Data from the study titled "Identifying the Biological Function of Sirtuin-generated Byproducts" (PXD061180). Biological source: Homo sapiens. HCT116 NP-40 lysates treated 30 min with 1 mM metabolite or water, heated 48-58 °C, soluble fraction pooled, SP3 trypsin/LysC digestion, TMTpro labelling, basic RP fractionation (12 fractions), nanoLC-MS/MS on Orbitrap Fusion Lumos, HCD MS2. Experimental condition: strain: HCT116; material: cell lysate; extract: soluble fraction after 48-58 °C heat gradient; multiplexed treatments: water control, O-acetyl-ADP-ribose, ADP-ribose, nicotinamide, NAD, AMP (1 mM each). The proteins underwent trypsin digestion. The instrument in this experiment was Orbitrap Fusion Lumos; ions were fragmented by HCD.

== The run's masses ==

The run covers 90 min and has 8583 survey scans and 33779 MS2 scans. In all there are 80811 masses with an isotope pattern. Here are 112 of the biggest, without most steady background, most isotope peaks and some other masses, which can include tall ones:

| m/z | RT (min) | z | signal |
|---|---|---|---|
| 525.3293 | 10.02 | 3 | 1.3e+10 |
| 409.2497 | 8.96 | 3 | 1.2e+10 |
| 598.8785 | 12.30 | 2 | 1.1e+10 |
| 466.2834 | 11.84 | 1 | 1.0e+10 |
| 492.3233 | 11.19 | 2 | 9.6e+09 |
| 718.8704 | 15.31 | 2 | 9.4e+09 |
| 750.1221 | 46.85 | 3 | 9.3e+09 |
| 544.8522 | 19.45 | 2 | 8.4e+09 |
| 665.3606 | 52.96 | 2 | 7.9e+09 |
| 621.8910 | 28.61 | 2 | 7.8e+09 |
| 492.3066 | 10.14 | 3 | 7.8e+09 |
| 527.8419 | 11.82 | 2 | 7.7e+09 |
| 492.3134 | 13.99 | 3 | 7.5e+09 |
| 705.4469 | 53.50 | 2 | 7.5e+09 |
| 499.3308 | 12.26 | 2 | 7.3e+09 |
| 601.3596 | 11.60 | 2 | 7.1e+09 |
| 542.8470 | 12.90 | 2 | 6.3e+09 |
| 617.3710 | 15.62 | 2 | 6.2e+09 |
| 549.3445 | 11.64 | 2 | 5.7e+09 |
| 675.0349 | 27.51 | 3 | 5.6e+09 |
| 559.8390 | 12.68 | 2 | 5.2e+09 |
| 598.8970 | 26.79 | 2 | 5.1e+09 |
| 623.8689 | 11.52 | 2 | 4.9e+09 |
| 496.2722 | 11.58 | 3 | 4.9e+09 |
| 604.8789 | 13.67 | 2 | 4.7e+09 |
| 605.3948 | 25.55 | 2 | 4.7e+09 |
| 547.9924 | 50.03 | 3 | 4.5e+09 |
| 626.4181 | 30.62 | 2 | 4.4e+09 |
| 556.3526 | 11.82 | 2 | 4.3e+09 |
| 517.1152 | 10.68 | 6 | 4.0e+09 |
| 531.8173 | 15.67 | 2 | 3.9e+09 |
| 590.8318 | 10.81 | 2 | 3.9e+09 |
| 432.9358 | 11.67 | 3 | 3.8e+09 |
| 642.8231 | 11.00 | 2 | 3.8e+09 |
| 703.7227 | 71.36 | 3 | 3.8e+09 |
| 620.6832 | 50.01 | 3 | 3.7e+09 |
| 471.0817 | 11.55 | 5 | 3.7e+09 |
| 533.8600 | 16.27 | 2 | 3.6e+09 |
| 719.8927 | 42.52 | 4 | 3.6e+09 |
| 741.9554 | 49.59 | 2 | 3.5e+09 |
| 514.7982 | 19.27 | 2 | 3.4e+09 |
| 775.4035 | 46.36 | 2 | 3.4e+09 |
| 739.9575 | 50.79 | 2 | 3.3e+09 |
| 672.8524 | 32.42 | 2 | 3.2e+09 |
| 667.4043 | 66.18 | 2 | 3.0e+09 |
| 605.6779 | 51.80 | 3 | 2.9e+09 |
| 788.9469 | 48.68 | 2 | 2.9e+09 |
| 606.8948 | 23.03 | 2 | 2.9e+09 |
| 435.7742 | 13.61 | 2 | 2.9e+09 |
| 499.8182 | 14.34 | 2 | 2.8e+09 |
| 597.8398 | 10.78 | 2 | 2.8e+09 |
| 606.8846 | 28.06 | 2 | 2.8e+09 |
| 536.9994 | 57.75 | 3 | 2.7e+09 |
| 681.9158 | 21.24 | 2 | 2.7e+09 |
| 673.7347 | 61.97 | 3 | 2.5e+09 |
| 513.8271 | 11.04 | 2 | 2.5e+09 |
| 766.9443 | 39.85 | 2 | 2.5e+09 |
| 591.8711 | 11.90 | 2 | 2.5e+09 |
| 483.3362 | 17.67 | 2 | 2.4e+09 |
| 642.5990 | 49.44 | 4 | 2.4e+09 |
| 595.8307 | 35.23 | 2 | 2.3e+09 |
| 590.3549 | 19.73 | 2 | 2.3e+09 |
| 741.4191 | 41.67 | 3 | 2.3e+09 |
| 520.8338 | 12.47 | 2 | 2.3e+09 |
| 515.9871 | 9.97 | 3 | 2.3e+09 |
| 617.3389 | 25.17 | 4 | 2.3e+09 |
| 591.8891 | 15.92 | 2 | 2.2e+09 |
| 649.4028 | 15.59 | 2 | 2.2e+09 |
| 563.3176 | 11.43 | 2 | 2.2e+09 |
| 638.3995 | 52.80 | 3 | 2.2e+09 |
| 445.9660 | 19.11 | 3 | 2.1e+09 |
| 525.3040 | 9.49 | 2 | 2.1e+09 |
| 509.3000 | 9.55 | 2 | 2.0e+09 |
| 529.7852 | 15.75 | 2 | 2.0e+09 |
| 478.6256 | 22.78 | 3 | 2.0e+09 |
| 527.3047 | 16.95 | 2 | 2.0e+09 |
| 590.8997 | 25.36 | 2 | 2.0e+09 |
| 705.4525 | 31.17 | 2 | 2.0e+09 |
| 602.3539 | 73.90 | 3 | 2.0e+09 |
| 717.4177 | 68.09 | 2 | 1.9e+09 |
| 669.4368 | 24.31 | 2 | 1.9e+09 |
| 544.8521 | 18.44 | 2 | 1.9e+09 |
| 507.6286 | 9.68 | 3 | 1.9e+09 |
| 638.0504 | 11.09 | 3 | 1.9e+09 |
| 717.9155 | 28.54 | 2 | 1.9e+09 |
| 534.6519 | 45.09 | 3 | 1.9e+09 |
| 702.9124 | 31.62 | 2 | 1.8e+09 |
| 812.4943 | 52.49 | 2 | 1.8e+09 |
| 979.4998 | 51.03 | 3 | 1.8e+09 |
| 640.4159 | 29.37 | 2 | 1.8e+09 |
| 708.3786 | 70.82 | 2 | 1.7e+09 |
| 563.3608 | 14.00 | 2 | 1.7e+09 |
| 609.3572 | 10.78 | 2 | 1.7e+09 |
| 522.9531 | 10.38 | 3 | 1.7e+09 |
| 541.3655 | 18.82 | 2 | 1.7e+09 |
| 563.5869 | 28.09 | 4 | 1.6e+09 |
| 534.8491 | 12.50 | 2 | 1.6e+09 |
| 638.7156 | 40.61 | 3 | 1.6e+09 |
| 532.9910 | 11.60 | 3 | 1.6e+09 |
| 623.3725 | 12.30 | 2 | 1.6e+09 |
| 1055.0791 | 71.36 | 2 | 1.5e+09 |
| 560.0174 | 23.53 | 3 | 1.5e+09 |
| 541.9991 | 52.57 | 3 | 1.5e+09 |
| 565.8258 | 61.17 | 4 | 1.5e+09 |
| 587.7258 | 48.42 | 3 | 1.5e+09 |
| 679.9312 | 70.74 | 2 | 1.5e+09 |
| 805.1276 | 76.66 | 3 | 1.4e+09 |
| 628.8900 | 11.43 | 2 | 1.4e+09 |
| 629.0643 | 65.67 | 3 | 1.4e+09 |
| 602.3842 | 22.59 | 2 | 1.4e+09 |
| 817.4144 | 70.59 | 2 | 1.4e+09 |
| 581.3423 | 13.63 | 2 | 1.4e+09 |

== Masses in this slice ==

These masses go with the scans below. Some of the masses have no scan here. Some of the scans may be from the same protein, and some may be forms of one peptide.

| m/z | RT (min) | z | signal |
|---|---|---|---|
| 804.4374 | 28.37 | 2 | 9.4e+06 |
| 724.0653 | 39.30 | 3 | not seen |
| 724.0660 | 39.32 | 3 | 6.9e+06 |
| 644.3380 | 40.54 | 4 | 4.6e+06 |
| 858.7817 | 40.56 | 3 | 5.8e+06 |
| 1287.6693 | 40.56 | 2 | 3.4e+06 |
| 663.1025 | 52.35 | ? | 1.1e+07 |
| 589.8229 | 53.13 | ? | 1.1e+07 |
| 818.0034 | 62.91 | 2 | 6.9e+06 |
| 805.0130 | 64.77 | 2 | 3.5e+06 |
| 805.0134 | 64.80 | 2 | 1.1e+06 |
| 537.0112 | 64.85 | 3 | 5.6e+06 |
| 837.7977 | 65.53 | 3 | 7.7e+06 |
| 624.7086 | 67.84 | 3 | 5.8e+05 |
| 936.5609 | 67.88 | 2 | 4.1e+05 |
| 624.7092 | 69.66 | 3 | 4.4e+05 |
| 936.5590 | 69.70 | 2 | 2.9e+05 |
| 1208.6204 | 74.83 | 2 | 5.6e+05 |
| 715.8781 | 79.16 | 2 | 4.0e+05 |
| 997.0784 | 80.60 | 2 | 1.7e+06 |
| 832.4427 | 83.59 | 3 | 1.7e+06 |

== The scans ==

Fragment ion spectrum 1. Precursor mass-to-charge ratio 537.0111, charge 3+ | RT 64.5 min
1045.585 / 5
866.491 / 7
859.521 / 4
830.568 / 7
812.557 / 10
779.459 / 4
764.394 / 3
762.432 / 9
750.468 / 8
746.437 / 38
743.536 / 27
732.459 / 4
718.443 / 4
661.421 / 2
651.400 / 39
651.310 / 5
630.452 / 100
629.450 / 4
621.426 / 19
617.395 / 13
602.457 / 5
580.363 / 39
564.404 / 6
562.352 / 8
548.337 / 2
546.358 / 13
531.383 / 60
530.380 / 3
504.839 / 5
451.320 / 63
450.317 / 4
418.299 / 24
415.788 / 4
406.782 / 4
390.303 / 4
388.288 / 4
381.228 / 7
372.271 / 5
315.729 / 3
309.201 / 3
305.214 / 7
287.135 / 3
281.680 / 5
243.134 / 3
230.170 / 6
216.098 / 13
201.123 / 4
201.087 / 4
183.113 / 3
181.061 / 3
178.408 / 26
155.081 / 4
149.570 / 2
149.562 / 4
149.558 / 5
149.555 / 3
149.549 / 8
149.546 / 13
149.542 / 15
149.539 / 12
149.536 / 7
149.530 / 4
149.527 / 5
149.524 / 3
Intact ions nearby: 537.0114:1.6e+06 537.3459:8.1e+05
Shortlist:
- [TMTpro]-LLVLSQAEK[TMTpro]	99%
Protein: Fanconi anemia group I protein (FANCI, Q9NVI1)
What each peak is: 630.452 [b3] | 451.320 [y1] | 531.383 [b2] | 580.363 [y2] | 651.400 [y3] | 743.536 [b4] | 418.299 [b1] | 216.098 [internal-SQ] | 812.557 [b5-H2O] | 762.432 [y4-NH3] | 562.352 [y2-H2O] | 305.214 [cleaved tag] | 830.568 [b5] | 381.228 [y4-H2O²⁺] | 866.491 [y5] | 602.457 [a3] | 281.680 [y2-H2O²⁺] | 201.087 [internal-AE] | 390.303 [a1] | 201.123 [internal-LS] | 779.459 [y4] | 287.135 [internal-SQA] | 183.113 [internal-LS-H2O]

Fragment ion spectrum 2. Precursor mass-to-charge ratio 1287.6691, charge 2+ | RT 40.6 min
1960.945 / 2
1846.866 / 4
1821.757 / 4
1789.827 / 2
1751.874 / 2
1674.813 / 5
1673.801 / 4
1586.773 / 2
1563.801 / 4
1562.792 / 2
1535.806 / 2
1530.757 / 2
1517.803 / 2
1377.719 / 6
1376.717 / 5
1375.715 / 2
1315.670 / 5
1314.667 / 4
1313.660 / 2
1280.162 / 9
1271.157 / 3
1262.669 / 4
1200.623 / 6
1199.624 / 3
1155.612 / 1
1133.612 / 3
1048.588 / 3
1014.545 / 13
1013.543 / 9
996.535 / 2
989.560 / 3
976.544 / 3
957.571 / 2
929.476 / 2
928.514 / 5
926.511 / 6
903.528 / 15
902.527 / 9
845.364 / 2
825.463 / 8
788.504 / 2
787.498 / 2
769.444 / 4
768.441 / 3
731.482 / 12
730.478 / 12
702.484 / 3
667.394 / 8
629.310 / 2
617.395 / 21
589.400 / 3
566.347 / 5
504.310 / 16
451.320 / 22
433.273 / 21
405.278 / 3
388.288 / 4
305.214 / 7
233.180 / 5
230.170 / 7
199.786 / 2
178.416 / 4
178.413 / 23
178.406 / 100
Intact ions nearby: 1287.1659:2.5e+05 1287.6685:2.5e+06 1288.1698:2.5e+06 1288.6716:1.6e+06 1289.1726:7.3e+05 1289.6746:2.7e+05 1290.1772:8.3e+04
Shortlist:
- [TMTpro]-QALLGDSGSQNWSTGTTDK[TMTpro]	99%
Protein: Syntaxin-6 (STX6, O43752)
What each peak is: 451.320 [y1] | 433.273 [b1] | 617.395 [b3] | 504.310 [b2] | 730.478 [b4] | 1013.543 [y7] | 902.527 [b6] | 667.394 [y3] | 825.463 [y5] | 305.214 [cleaved tag] | 926.511 [y6] | 566.347 [y2] | 1133.612 [b9] | 405.278 [a1] | 1199.624 [y8] | 768.441 [y4] | 989.560 [b7] | 589.400 [a3] | 702.484 [a4] | 1375.715 [b11] | 1313.660 [y9] | 787.498 [b5]

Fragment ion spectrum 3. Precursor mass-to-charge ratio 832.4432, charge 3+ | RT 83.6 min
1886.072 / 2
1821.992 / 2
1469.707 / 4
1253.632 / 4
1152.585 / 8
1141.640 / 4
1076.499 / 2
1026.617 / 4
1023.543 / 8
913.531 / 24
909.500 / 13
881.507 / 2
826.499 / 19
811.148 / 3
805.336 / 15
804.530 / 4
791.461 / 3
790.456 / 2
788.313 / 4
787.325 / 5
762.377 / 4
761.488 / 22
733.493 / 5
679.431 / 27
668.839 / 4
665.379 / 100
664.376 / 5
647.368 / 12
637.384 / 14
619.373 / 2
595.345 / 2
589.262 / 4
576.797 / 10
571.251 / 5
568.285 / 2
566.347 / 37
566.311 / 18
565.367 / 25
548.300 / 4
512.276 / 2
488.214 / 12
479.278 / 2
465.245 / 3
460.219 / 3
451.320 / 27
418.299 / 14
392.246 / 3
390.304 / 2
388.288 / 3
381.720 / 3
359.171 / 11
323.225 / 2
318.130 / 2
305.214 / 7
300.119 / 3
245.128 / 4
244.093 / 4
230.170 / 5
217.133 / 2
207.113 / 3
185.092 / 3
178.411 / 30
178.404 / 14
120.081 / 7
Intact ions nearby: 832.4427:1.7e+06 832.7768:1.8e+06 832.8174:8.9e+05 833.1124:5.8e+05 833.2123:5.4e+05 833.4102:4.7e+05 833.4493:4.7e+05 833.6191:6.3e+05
Shortlist:
- [TMTpro]-SSSVPFNETTDLSFLDK[TMTpro]	99%
Protein: Ubiquitin-like modifier-activating enzyme 6 (UBA6, A0AVT1)
What each peak is: 665.379 [b4] | 566.347 [y2] | 679.431 [y3] | 451.320 [y1] | 913.531 [y5] | 826.499 [y4] | 566.311 [b3] | 637.384 [a4] | 909.500 [b6] | 647.368 [b4-H2O] | 488.214 [internal-PFNE] | 359.171 [internal-PFN] | 1152.585 [b8] | 1023.543 [b7] | 305.214 [cleaved tag] | 120.081 [imm. F] | 548.300 [b3-H2O] | 244.093 [internal-NE] | 1141.640 [y7] | 1253.632 [b9] | 1469.707 [b11] | 589.262 [internal-PFNET] | 245.128 [internal-PF] | 1026.617 [y6] | 392.246 [b1] | 300.119 [internal-TTD-H2O] | 479.278 [b2] | 881.507 [a6] | 318.130 [internal-TTD] | 217.133 [internal-PF-CO]

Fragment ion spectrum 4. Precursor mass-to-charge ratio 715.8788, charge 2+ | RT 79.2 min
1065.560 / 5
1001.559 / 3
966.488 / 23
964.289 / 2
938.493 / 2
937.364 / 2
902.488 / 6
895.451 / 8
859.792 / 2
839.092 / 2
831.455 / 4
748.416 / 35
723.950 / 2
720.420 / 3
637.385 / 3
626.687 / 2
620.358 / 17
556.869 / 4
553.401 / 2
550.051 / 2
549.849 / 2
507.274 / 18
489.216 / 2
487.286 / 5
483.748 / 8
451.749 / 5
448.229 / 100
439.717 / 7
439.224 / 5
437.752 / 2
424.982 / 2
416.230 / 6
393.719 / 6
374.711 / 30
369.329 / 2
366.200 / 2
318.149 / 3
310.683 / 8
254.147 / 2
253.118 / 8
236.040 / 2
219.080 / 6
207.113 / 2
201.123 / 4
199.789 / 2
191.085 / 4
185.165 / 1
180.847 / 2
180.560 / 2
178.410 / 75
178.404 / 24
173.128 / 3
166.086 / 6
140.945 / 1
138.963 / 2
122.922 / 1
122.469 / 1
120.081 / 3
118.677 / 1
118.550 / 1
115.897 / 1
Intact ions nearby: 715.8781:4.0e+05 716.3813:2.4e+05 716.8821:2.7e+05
Shortlist:
- [TMTpro]-SDLQM[Oxidation]AVLSF	99%
Protein: Ubiquitin-like modifier-activating enzyme 6 (UBA6, A0AVT1)
What each peak is: 748.416 [b4] | 966.488 [b6] | 507.274 [b2] | 620.358 [b3] | 253.118 [y2] | 895.451 [b5] | 166.086 [y1] | 902.488 [b6-CH4SO] | 1065.560 [b7] | 831.455 [b5-CH4SO] | 720.420 [a4] | 1001.559 [b7-CH4SO] | 318.149 [internal-M[Oxidation]AV] | 120.081 [imm. F] | 366.200 [y3] | 938.493 [a6]

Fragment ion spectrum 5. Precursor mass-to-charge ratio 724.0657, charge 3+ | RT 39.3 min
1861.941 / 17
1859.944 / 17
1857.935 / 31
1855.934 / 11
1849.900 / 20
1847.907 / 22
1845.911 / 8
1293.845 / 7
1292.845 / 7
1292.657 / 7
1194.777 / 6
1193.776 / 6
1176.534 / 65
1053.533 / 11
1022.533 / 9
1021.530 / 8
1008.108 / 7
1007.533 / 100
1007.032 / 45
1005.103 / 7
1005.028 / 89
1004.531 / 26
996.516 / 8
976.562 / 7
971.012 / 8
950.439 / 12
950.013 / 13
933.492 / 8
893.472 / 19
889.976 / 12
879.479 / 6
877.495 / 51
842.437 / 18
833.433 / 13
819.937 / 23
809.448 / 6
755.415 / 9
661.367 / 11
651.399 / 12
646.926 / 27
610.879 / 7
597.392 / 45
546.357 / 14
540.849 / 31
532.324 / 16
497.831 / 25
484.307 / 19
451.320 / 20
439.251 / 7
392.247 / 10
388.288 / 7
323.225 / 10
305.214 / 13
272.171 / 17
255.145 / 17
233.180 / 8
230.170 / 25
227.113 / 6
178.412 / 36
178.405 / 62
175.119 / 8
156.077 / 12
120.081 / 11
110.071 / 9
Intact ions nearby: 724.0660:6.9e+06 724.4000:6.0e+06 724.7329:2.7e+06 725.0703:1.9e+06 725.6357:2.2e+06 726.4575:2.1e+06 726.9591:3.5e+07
Shortlist:
- [TMTpro]-SLGK[TMTpro]PEC[Carbamidomethyl]EEFLPR	99%
Protein: Ubiquitin-like modifier-activating enzyme 6 (UBA6, A0AVT1)
What each peak is: 1176.534 [y9] | 497.831 [b4²⁺] | 819.937 [b9²⁺] | 893.472 [b10²⁺] | 255.145 [y2-NH3] | 272.171 [y2] | 532.324 [y4] | 546.357 [b5²⁺] | 950.013 [b11²⁺] | 305.214 [cleaved tag] | 833.433 [y11²⁺] | 950.439 [y7] | 889.976 [y12²⁺] | 661.367 [y5] | 120.081 [imm. F] | 392.247 [b1] | 755.415 [b8²⁺] | 175.119 [y1] | 610.879 [b6²⁺]

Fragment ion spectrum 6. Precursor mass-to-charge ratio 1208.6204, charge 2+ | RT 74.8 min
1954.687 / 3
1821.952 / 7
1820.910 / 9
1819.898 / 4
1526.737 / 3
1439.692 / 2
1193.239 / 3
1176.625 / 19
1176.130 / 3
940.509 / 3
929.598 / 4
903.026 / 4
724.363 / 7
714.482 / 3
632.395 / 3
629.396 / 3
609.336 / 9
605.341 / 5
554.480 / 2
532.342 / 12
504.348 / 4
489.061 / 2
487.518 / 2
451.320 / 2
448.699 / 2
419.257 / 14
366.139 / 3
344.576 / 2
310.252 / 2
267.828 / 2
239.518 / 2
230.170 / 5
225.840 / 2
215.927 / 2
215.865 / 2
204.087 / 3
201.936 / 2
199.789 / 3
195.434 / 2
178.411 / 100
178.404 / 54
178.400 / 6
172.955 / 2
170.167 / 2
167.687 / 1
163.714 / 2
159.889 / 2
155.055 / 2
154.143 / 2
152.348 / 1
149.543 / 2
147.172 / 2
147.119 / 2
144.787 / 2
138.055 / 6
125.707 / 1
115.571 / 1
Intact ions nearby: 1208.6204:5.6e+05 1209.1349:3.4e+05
Shortlist:
- [TMTpro]-NLPIM[Oxidation]STASVEIDDALYSR picked at isotope +1	75%
- anything else	25%
Protein: Ubiquitin-like modifier-activating enzyme 6 (UBA6, A0AVT1), if the peptide is right
What each peak is: 1176.625 [p-CH4SO²⁺ 13C] | 419.257 [b1] | 532.342 [b2] | 1820.910 [y17-CH4SO 13C] | 609.336 [y5] | 724.363 [y6] | 504.348 [a2] | 1819.898 [y17-CH4SO] | 1176.130 [p-CH4SO²⁺] | 629.396 [b3] | 1526.737 [y14] | 1439.692 [y13]

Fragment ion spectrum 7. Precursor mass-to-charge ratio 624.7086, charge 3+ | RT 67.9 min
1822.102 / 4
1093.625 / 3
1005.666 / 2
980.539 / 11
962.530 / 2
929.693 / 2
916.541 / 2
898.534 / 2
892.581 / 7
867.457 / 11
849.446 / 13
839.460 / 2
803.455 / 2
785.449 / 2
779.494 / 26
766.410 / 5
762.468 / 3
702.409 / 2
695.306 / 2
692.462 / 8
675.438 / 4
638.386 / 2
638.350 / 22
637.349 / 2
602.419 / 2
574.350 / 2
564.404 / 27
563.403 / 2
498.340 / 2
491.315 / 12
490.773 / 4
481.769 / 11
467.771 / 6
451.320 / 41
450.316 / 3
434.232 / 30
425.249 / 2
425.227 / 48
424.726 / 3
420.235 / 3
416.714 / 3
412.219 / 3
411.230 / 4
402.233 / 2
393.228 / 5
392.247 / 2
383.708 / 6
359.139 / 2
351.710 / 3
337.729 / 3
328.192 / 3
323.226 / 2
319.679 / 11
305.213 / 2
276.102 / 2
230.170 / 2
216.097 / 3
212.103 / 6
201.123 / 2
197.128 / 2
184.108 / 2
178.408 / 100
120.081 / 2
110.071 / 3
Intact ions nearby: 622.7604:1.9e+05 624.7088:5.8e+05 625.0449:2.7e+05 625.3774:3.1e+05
Shortlist:
- [TMTpro]-SVM[Oxidation]QTLLSQLK[TMTpro]	99%
Protein: Fanconi anemia group I protein (FANCI, Q9NVI1)
What each peak is: 451.320 [y1] | 564.404 [y2] | 779.494 [y4] | 638.350 [b3] | 849.446 [b5-H2O] | 491.315 [b2] | 867.457 [b5] | 980.539 [b6] | 692.462 [y3] | 892.581 [y5] | 766.410 [b4] | 675.438 [y3-NH3] | 1093.625 [b7] | 762.468 [y4-NH3] | 962.530 [b6-H2O] | 392.247 [b1] | 916.541 [b6-CH4SO] | 839.460 [a5] | 1005.666 [y6] | 305.213 [cleaved tag] | 574.350 [b3-CH4SO] | 803.455 [b5-CH4SO] | 702.409 [b4-CH4SO]

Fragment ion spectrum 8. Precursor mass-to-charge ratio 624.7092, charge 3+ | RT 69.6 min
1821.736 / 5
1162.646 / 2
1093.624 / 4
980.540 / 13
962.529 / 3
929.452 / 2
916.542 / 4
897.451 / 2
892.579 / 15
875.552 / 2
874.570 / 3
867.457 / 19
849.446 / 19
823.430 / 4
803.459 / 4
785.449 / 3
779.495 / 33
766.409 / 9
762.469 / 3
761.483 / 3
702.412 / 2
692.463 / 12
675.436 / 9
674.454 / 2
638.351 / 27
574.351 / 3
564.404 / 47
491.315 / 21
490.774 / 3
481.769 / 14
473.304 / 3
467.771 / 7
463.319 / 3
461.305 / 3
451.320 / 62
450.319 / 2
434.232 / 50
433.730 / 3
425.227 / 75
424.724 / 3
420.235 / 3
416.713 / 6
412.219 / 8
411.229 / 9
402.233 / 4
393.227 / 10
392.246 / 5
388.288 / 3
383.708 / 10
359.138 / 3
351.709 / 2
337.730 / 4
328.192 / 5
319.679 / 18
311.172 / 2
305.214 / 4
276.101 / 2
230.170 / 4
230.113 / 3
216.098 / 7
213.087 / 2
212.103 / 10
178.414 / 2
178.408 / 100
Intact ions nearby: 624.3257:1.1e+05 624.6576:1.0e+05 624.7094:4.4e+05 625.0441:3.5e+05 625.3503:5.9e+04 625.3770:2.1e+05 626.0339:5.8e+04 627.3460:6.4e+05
Same precursor as scan 7, but 2 min later. The peaks in common include that scan's b5, b6, b7, y1, y2, y3, y4 and y5.
Shortlist:
- [TMTpro]-SVM[Oxidation]QTLLSQLK[TMTpro]	99%
Protein: Fanconi anemia group I protein (FANCI, Q9NVI1)
What each peak is: 451.320 [y1] | 564.404 [y2] | 779.495 [y4] | 638.351 [b3] | 491.315 [b2] | 867.457 [b5] | 849.446 [b5-H2O] | 892.579 [y5] | 980.540 [b6] | 692.463 [y3] | 212.103 [internal-QT-H2O] | 675.436 [y3-NH3] | 766.409 [b4] | 216.098 [internal-SQ] | 392.246 [b1] | 1093.624 [b7] | 803.459 [b5-CH4SO] | 916.542 [b6-CH4SO] | 305.214 [cleaved tag] | 762.469 [y4-NH3] | 230.113 [internal-QT] | 463.319 [a2] | 761.483 [y4-H2O] | 473.304 [b2-H2O] | 574.351 [b3-CH4SO] | 874.570 [y5-H2O] | 962.529 [b6-H2O] | 674.454 [y3-H2O] | 875.552 [y5-NH3] | 276.101 [internal-M[Oxidation]Q] | 1162.646 [b8-H2O] | 702.412 [b4-CH4SO]

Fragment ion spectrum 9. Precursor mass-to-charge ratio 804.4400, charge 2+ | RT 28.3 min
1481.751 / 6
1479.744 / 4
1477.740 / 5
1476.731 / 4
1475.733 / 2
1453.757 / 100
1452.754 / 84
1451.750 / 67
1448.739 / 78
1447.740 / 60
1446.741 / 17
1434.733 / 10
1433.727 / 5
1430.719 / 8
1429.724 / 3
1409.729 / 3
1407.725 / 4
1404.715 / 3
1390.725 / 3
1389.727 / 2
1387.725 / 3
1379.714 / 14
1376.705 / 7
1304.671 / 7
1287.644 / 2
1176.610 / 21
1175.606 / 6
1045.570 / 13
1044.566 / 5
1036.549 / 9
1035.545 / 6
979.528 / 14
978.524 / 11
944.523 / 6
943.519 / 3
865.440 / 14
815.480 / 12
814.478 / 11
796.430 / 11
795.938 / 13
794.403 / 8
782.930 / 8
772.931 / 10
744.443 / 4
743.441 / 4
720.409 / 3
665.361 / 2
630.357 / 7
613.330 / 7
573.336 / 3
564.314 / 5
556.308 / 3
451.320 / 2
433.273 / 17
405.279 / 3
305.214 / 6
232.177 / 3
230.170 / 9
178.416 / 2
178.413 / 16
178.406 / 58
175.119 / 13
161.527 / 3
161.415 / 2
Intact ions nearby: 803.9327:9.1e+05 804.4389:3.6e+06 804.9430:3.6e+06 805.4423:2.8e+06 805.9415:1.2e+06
Shortlist:
- [TMTpro]-QMTEAIGPSTIR	99%
Protein: Major vault protein (MVP, Q14764)
What each peak is: 433.273 [b1] | 865.440 [b5] | 175.119 [y1] | 814.478 [y8] | 978.524 [b6] | 794.403 [b4] | 613.330 [y6-NH3] | 630.357 [y6] | 1035.545 [b7] | 305.214 [cleaved tag] | 1175.606 [y11] | 564.314 [b2] | 1044.566 [y10] | 743.441 [y7] | 943.519 [y9] | 405.279 [a1] | 573.336 [y5] | 556.308 [y5-NH3] | 665.361 [b3]

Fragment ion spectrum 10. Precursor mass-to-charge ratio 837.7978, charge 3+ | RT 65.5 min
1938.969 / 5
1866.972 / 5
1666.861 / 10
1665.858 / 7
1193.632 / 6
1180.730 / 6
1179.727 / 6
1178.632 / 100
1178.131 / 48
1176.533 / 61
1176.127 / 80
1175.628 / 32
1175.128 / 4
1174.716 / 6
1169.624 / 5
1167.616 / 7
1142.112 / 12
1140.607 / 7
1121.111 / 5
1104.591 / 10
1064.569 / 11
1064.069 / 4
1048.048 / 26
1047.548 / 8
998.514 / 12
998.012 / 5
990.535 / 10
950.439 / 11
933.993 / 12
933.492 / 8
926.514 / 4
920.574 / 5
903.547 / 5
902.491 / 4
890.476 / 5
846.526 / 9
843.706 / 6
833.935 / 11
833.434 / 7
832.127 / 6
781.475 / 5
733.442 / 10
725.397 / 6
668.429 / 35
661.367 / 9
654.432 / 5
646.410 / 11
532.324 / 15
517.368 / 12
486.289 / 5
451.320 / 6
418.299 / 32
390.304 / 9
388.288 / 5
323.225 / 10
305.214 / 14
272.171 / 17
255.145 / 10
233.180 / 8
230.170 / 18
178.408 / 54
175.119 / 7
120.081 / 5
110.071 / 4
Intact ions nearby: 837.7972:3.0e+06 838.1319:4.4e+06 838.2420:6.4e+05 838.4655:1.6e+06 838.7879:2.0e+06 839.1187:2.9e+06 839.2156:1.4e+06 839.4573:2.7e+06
Against scan 5, this peptide measures about 341.20 Da heavier. Shared peaks include that scan's y1, y2, y4, y5, y7, y9 and y11²⁺. Shifted by that mass, divided by the ion's charge: that scan's b1 to 733.442 (b4 here), b4²⁺ to 668.429 (b7²⁺ here), b6²⁺ to 781.475 (b9²⁺ here), b9²⁺ to 990.535 (b12²⁺ here), b10²⁺ to 1064.069 (b13²⁺ here).
Shortlist:
- [TMTpro]-IVESLGK[TMTpro]PEC[Carbamidomethyl]EEFLPR	99%
Protein: Ubiquitin-like modifier-activating enzyme 6 (UBA6, A0AVT1)
What each peak is: 1176.533 [y9] | 668.429 [b7²⁺] | 418.299 [b1] | 272.171 [y2] | 532.324 [y4] | 305.214 [cleaved tag] | 933.993 [y13²⁺ 13C] | 517.368 [b2] | 646.410 [b3] | 950.439 [y7] | 833.935 [y11²⁺ 13C] | 1064.569 [b13²⁺ 13C] | 990.535 [b12²⁺] | 255.145 [y2-NH3] | 1666.861 [y11 13C] | 733.442 [b4] | 390.304 [a1] | 661.367 [y5] | 846.526 [b5] | 1047.548 [y15²⁺] | 933.492 [y13²⁺] | 175.119 [y1] | 1665.858 [y11] | 833.434 [y11²⁺] | 832.127 [p-NH3³⁺] | 781.475 [b9²⁺] | 903.547 [b6] | 998.012 [y14²⁺] | 120.081 [imm. F] | 1064.069 [b13²⁺]

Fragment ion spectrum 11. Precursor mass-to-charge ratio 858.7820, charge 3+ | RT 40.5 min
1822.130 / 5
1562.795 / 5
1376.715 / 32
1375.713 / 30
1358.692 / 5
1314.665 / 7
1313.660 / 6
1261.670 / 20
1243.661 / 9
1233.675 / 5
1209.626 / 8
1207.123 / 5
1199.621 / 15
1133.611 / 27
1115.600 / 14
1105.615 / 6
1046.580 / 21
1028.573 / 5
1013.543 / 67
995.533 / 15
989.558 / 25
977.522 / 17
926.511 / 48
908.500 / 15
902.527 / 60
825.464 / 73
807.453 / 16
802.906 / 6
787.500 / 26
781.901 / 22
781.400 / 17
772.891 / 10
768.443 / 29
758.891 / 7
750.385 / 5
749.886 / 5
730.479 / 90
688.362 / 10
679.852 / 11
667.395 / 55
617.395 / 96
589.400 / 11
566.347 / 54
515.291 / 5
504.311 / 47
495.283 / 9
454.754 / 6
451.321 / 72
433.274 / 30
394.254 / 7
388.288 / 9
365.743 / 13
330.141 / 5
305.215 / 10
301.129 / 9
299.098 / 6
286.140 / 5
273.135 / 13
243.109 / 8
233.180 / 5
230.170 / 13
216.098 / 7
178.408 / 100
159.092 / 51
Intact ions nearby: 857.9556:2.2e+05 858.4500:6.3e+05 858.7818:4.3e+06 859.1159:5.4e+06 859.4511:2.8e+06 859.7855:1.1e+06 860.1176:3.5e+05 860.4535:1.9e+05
The same neutral mass as scan 2, in a different charge state and at about the same time. The peaks in common include scan 2's y2, y3, y4, y5, y6, y7, y8 and y9.
Shortlist:
- [TMTpro]-QALLGDSGSQNWSTGTTDK[TMTpro]	99%
Protein: Syntaxin-6 (STX6, O43752)
What each peak is: 617.395 [b3] | 730.479 [b4] | 825.464 [y5] | 451.321 [y1] | 1013.543 [y7] | 902.527 [b6] | 667.395 [y3] | 566.347 [y2] | 159.092 [imm. W] | 926.511 [y6] | 504.311 [b2] | 1376.715 [b11 13C] | 1375.713 [b11] | 433.274 [b1] | 768.443 [y4] | 1133.611 [b9] | 787.500 [b5] | 989.558 [b7] | 1046.580 [b8] | 1261.670 [b10] | 807.453 [y5-H2O] | 995.533 [y7-H2O] | 908.500 [y6-H2O] | 1199.621 [y8] | 1115.600 [b9-H2O] | 273.135 [internal-NW-CO] | 589.400 [a3] | 305.215 [cleaved tag] | 301.129 [internal-NW] | 1243.661 [b10-H2O] | 243.109 [internal-QN] | 216.098 [internal-SQ] | 1314.665 [y9 13C] | 1105.615 [a9] | 1313.660 [y9] | 454.754 [y6-H2O²⁺] | 1028.573 [b8-H2O] | 1358.692 [b11-NH3] | 286.140 [internal-LGD] | 330.141 [internal-SQN] | 1233.675 [a10]

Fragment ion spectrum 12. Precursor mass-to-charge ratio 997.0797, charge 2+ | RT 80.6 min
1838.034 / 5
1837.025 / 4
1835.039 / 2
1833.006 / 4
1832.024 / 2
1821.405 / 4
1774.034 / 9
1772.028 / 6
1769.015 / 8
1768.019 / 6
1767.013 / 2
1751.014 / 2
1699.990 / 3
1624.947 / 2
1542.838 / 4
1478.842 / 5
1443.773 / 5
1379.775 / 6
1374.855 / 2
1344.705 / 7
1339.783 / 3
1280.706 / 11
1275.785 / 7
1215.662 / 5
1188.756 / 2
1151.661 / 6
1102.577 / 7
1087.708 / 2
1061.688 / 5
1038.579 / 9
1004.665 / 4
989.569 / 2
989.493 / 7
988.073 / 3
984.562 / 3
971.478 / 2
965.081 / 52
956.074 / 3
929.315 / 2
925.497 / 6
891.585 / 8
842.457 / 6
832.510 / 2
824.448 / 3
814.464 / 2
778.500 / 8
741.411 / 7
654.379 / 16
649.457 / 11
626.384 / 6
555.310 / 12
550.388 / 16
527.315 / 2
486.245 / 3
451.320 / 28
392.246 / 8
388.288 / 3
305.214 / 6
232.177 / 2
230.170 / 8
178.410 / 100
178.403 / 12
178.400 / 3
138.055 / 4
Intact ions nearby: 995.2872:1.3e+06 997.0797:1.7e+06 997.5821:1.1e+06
Shortlist:
- [TMTpro]-SYVSTM[Oxidation]ILEVVK[TMTpro]	99%
Protein: Fanconi anemia group I protein (FANCI, Q9NVI1)
What each peak is: 965.081 [p-CH4SO²⁺] | 451.320 [y1] | 654.379 [b3] | 550.388 [y2] | 555.310 [b2] | 1280.706 [b9-CH4SO] | 649.457 [y3] | 1038.579 [b7-CH4SO] | 778.500 [y4] | 392.246 [b1] | 891.585 [y5] | 1275.785 [y9-CH4SO] | 1344.705 [b9] | 989.493 [b6] | 741.411 [b4] | 1102.577 [b7] | 842.457 [b5] | 305.214 [cleaved tag] | 626.384 [a3] | 1151.661 [b8-CH4SO] | 1379.775 [b10-CH4SO] | 925.497 [b6-CH4SO] | 1215.662 [b8] | 1478.842 [b11-CH4SO] | 1443.773 [b10] | 1004.665 [y6] | 1542.838 [b11] | 824.448 [b5-H2O] | 1339.783 [y9] | 988.073 [p-H2O²⁺] | 1374.855 [y10-CH4SO] | 971.478 [b6-H2O] | 527.315 [a2] | 1188.756 [y8-CH4SO] | 814.464 [a5] | 1087.708 [y7-CH4SO]

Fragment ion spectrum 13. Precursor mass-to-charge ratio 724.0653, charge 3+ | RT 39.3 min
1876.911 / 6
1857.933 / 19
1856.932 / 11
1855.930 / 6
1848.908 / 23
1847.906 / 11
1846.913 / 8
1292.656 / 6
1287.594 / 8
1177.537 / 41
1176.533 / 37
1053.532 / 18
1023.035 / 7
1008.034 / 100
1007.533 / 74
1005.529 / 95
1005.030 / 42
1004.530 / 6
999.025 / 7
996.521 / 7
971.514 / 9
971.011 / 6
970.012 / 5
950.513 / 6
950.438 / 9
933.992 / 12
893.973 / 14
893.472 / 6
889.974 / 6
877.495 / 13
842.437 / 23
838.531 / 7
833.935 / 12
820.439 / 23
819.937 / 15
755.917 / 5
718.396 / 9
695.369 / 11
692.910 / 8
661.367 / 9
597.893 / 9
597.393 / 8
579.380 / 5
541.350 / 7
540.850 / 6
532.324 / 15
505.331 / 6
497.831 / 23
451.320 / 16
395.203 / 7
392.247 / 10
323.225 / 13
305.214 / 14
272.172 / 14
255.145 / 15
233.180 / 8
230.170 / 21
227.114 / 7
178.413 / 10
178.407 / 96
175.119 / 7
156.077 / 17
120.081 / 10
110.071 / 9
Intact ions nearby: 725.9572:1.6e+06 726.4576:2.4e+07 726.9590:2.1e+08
The same precursor as scan 5 and at about the same time. The peaks in common include scan 5's b10²⁺, y1, y2, y4, y5, y7, y9 and y12²⁺.
Shortlist:
- [TMTpro]-SLGK[TMTpro]PEC[Carbamidomethyl]EEFLPR	99%
Protein: Ubiquitin-like modifier-activating enzyme 6 (UBA6, A0AVT1)
What each peak is: 1177.537 [y9 13C] | 1176.533 [y9] | 497.831 [b4²⁺] | 820.439 [b9²⁺ 13C] | 255.145 [y2-NH3] | 819.937 [b9²⁺] | 532.324 [y4] | 305.214 [cleaved tag] | 272.172 [y2] | 392.247 [b1] | 120.081 [imm. F] | 950.438 [y7] | 718.396 [p-NH3³⁺] | 661.367 [y5] | 175.119 [y1] | 505.331 [b2] | 893.472 [b10²⁺] | 889.974 [y12²⁺]

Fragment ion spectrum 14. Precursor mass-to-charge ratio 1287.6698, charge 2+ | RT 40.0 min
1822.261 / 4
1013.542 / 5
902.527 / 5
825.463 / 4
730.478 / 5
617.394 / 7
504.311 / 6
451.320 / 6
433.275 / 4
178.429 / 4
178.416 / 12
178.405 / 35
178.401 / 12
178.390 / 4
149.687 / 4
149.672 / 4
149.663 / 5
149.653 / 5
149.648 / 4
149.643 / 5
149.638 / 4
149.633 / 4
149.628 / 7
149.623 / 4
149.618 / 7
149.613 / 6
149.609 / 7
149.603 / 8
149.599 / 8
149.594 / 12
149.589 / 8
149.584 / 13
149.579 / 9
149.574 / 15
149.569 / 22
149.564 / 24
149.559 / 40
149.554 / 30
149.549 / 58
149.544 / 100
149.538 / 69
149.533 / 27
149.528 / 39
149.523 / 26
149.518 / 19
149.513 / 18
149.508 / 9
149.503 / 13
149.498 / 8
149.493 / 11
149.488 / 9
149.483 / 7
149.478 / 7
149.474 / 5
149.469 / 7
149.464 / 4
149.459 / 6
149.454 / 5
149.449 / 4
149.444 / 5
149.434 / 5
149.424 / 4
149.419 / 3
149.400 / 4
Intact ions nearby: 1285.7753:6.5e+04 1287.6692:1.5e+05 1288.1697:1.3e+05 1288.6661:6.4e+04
Same neutral mass as scan 11, at another charge. The peaks in common include scan 11's b1, b2, b3, b4, b6, y1, y5 and y7.
Shortlist:
- [TMTpro]-QALLGDSGSQNWSTGTTDK[TMTpro]	90%
Protein: Syntaxin-6 (STX6, O43752)
What each peak is: 617.394 [b3] | 451.320 [y1] | 504.311 [b2] | 902.527 [b6] | 1013.542 [y7] | 730.478 [b4] | 825.463 [y5] | 433.275 [b1]

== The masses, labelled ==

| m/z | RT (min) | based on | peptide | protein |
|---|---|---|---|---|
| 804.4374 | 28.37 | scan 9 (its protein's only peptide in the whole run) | [TMTpro]-QMTEAIGPSTIR | MVP (rests on one peptide) |
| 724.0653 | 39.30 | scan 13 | [TMTpro]-SLGK[TMTpro]PEC[Carbamidomethyl]EEFLPR | UBA6 |
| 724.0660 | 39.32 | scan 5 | [TMTpro]-SLGK[TMTpro]PEC[Carbamidomethyl]EEFLPR | UBA6 |
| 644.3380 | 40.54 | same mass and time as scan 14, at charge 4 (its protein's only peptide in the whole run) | [TMTpro]-QALLGDSGSQNWSTGTTDK[TMTpro] | STX6 (rests on one peptide) |
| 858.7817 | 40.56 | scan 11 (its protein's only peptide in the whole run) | [TMTpro]-QALLGDSGSQNWSTGTTDK[TMTpro] | STX6 (rests on one peptide) |
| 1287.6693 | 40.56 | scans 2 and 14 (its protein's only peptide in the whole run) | [TMTpro]-QALLGDSGSQNWSTGTTDK[TMTpro] | STX6 (rests on one peptide) |
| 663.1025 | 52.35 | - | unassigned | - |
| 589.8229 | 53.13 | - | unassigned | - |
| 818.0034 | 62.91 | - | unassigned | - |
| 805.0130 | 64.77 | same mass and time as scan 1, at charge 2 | [TMTpro]-LLVLSQAEK[TMTpro] | FANCI |
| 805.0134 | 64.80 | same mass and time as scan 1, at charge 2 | [TMTpro]-LLVLSQAEK[TMTpro] | FANCI |
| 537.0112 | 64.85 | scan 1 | [TMTpro]-LLVLSQAEK[TMTpro] | FANCI |
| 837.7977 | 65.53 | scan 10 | [TMTpro]-IVESLGK[TMTpro]PEC[Carbamidomethyl]EEFLPR | UBA6 |
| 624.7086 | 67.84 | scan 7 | [TMTpro]-SVM[Oxidation]QTLLSQLK[TMTpro] | FANCI |
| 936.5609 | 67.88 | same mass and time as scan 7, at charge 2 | [TMTpro]-SVM[Oxidation]QTLLSQLK[TMTpro] | FANCI |
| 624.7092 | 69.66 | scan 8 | [TMTpro]-SVM[Oxidation]QTLLSQLK[TMTpro] | FANCI |
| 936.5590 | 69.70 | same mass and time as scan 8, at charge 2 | [TMTpro]-SVM[Oxidation]QTLLSQLK[TMTpro] | FANCI |
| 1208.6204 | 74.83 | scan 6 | [TMTpro]-NLPIM[Oxidation]STASVEIDDALYSR picked at isotope +1 (uncertain) | UBA6, if the peptide is right |
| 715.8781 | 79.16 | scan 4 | [TMTpro]-SDLQM[Oxidation]AVLSF | UBA6 |
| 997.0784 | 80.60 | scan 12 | [TMTpro]-SYVSTM[Oxidation]ILEVVK[TMTpro] | FANCI |
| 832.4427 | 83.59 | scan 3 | [TMTpro]-SSSVPFNETTDLSFLDK[TMTpro] | UBA6 |

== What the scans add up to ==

- Scans 1, 7, 8 and 12: 3 peptides of Fanconi anemia group I protein (FANCI, Q9NVI1). These scans cover residues 358-369, 622-632 and 1086-1094 of its 1328 residues.
- Scans 3, 4, 5, 10 and 13: 4 peptides of Ubiquitin-like modifier-activating enzyme 6 (UBA6, A0AVT1). These scans cover residues 137-153, 424-439 and 840-849 of its 1052 residues. Scan 6 may belong here too.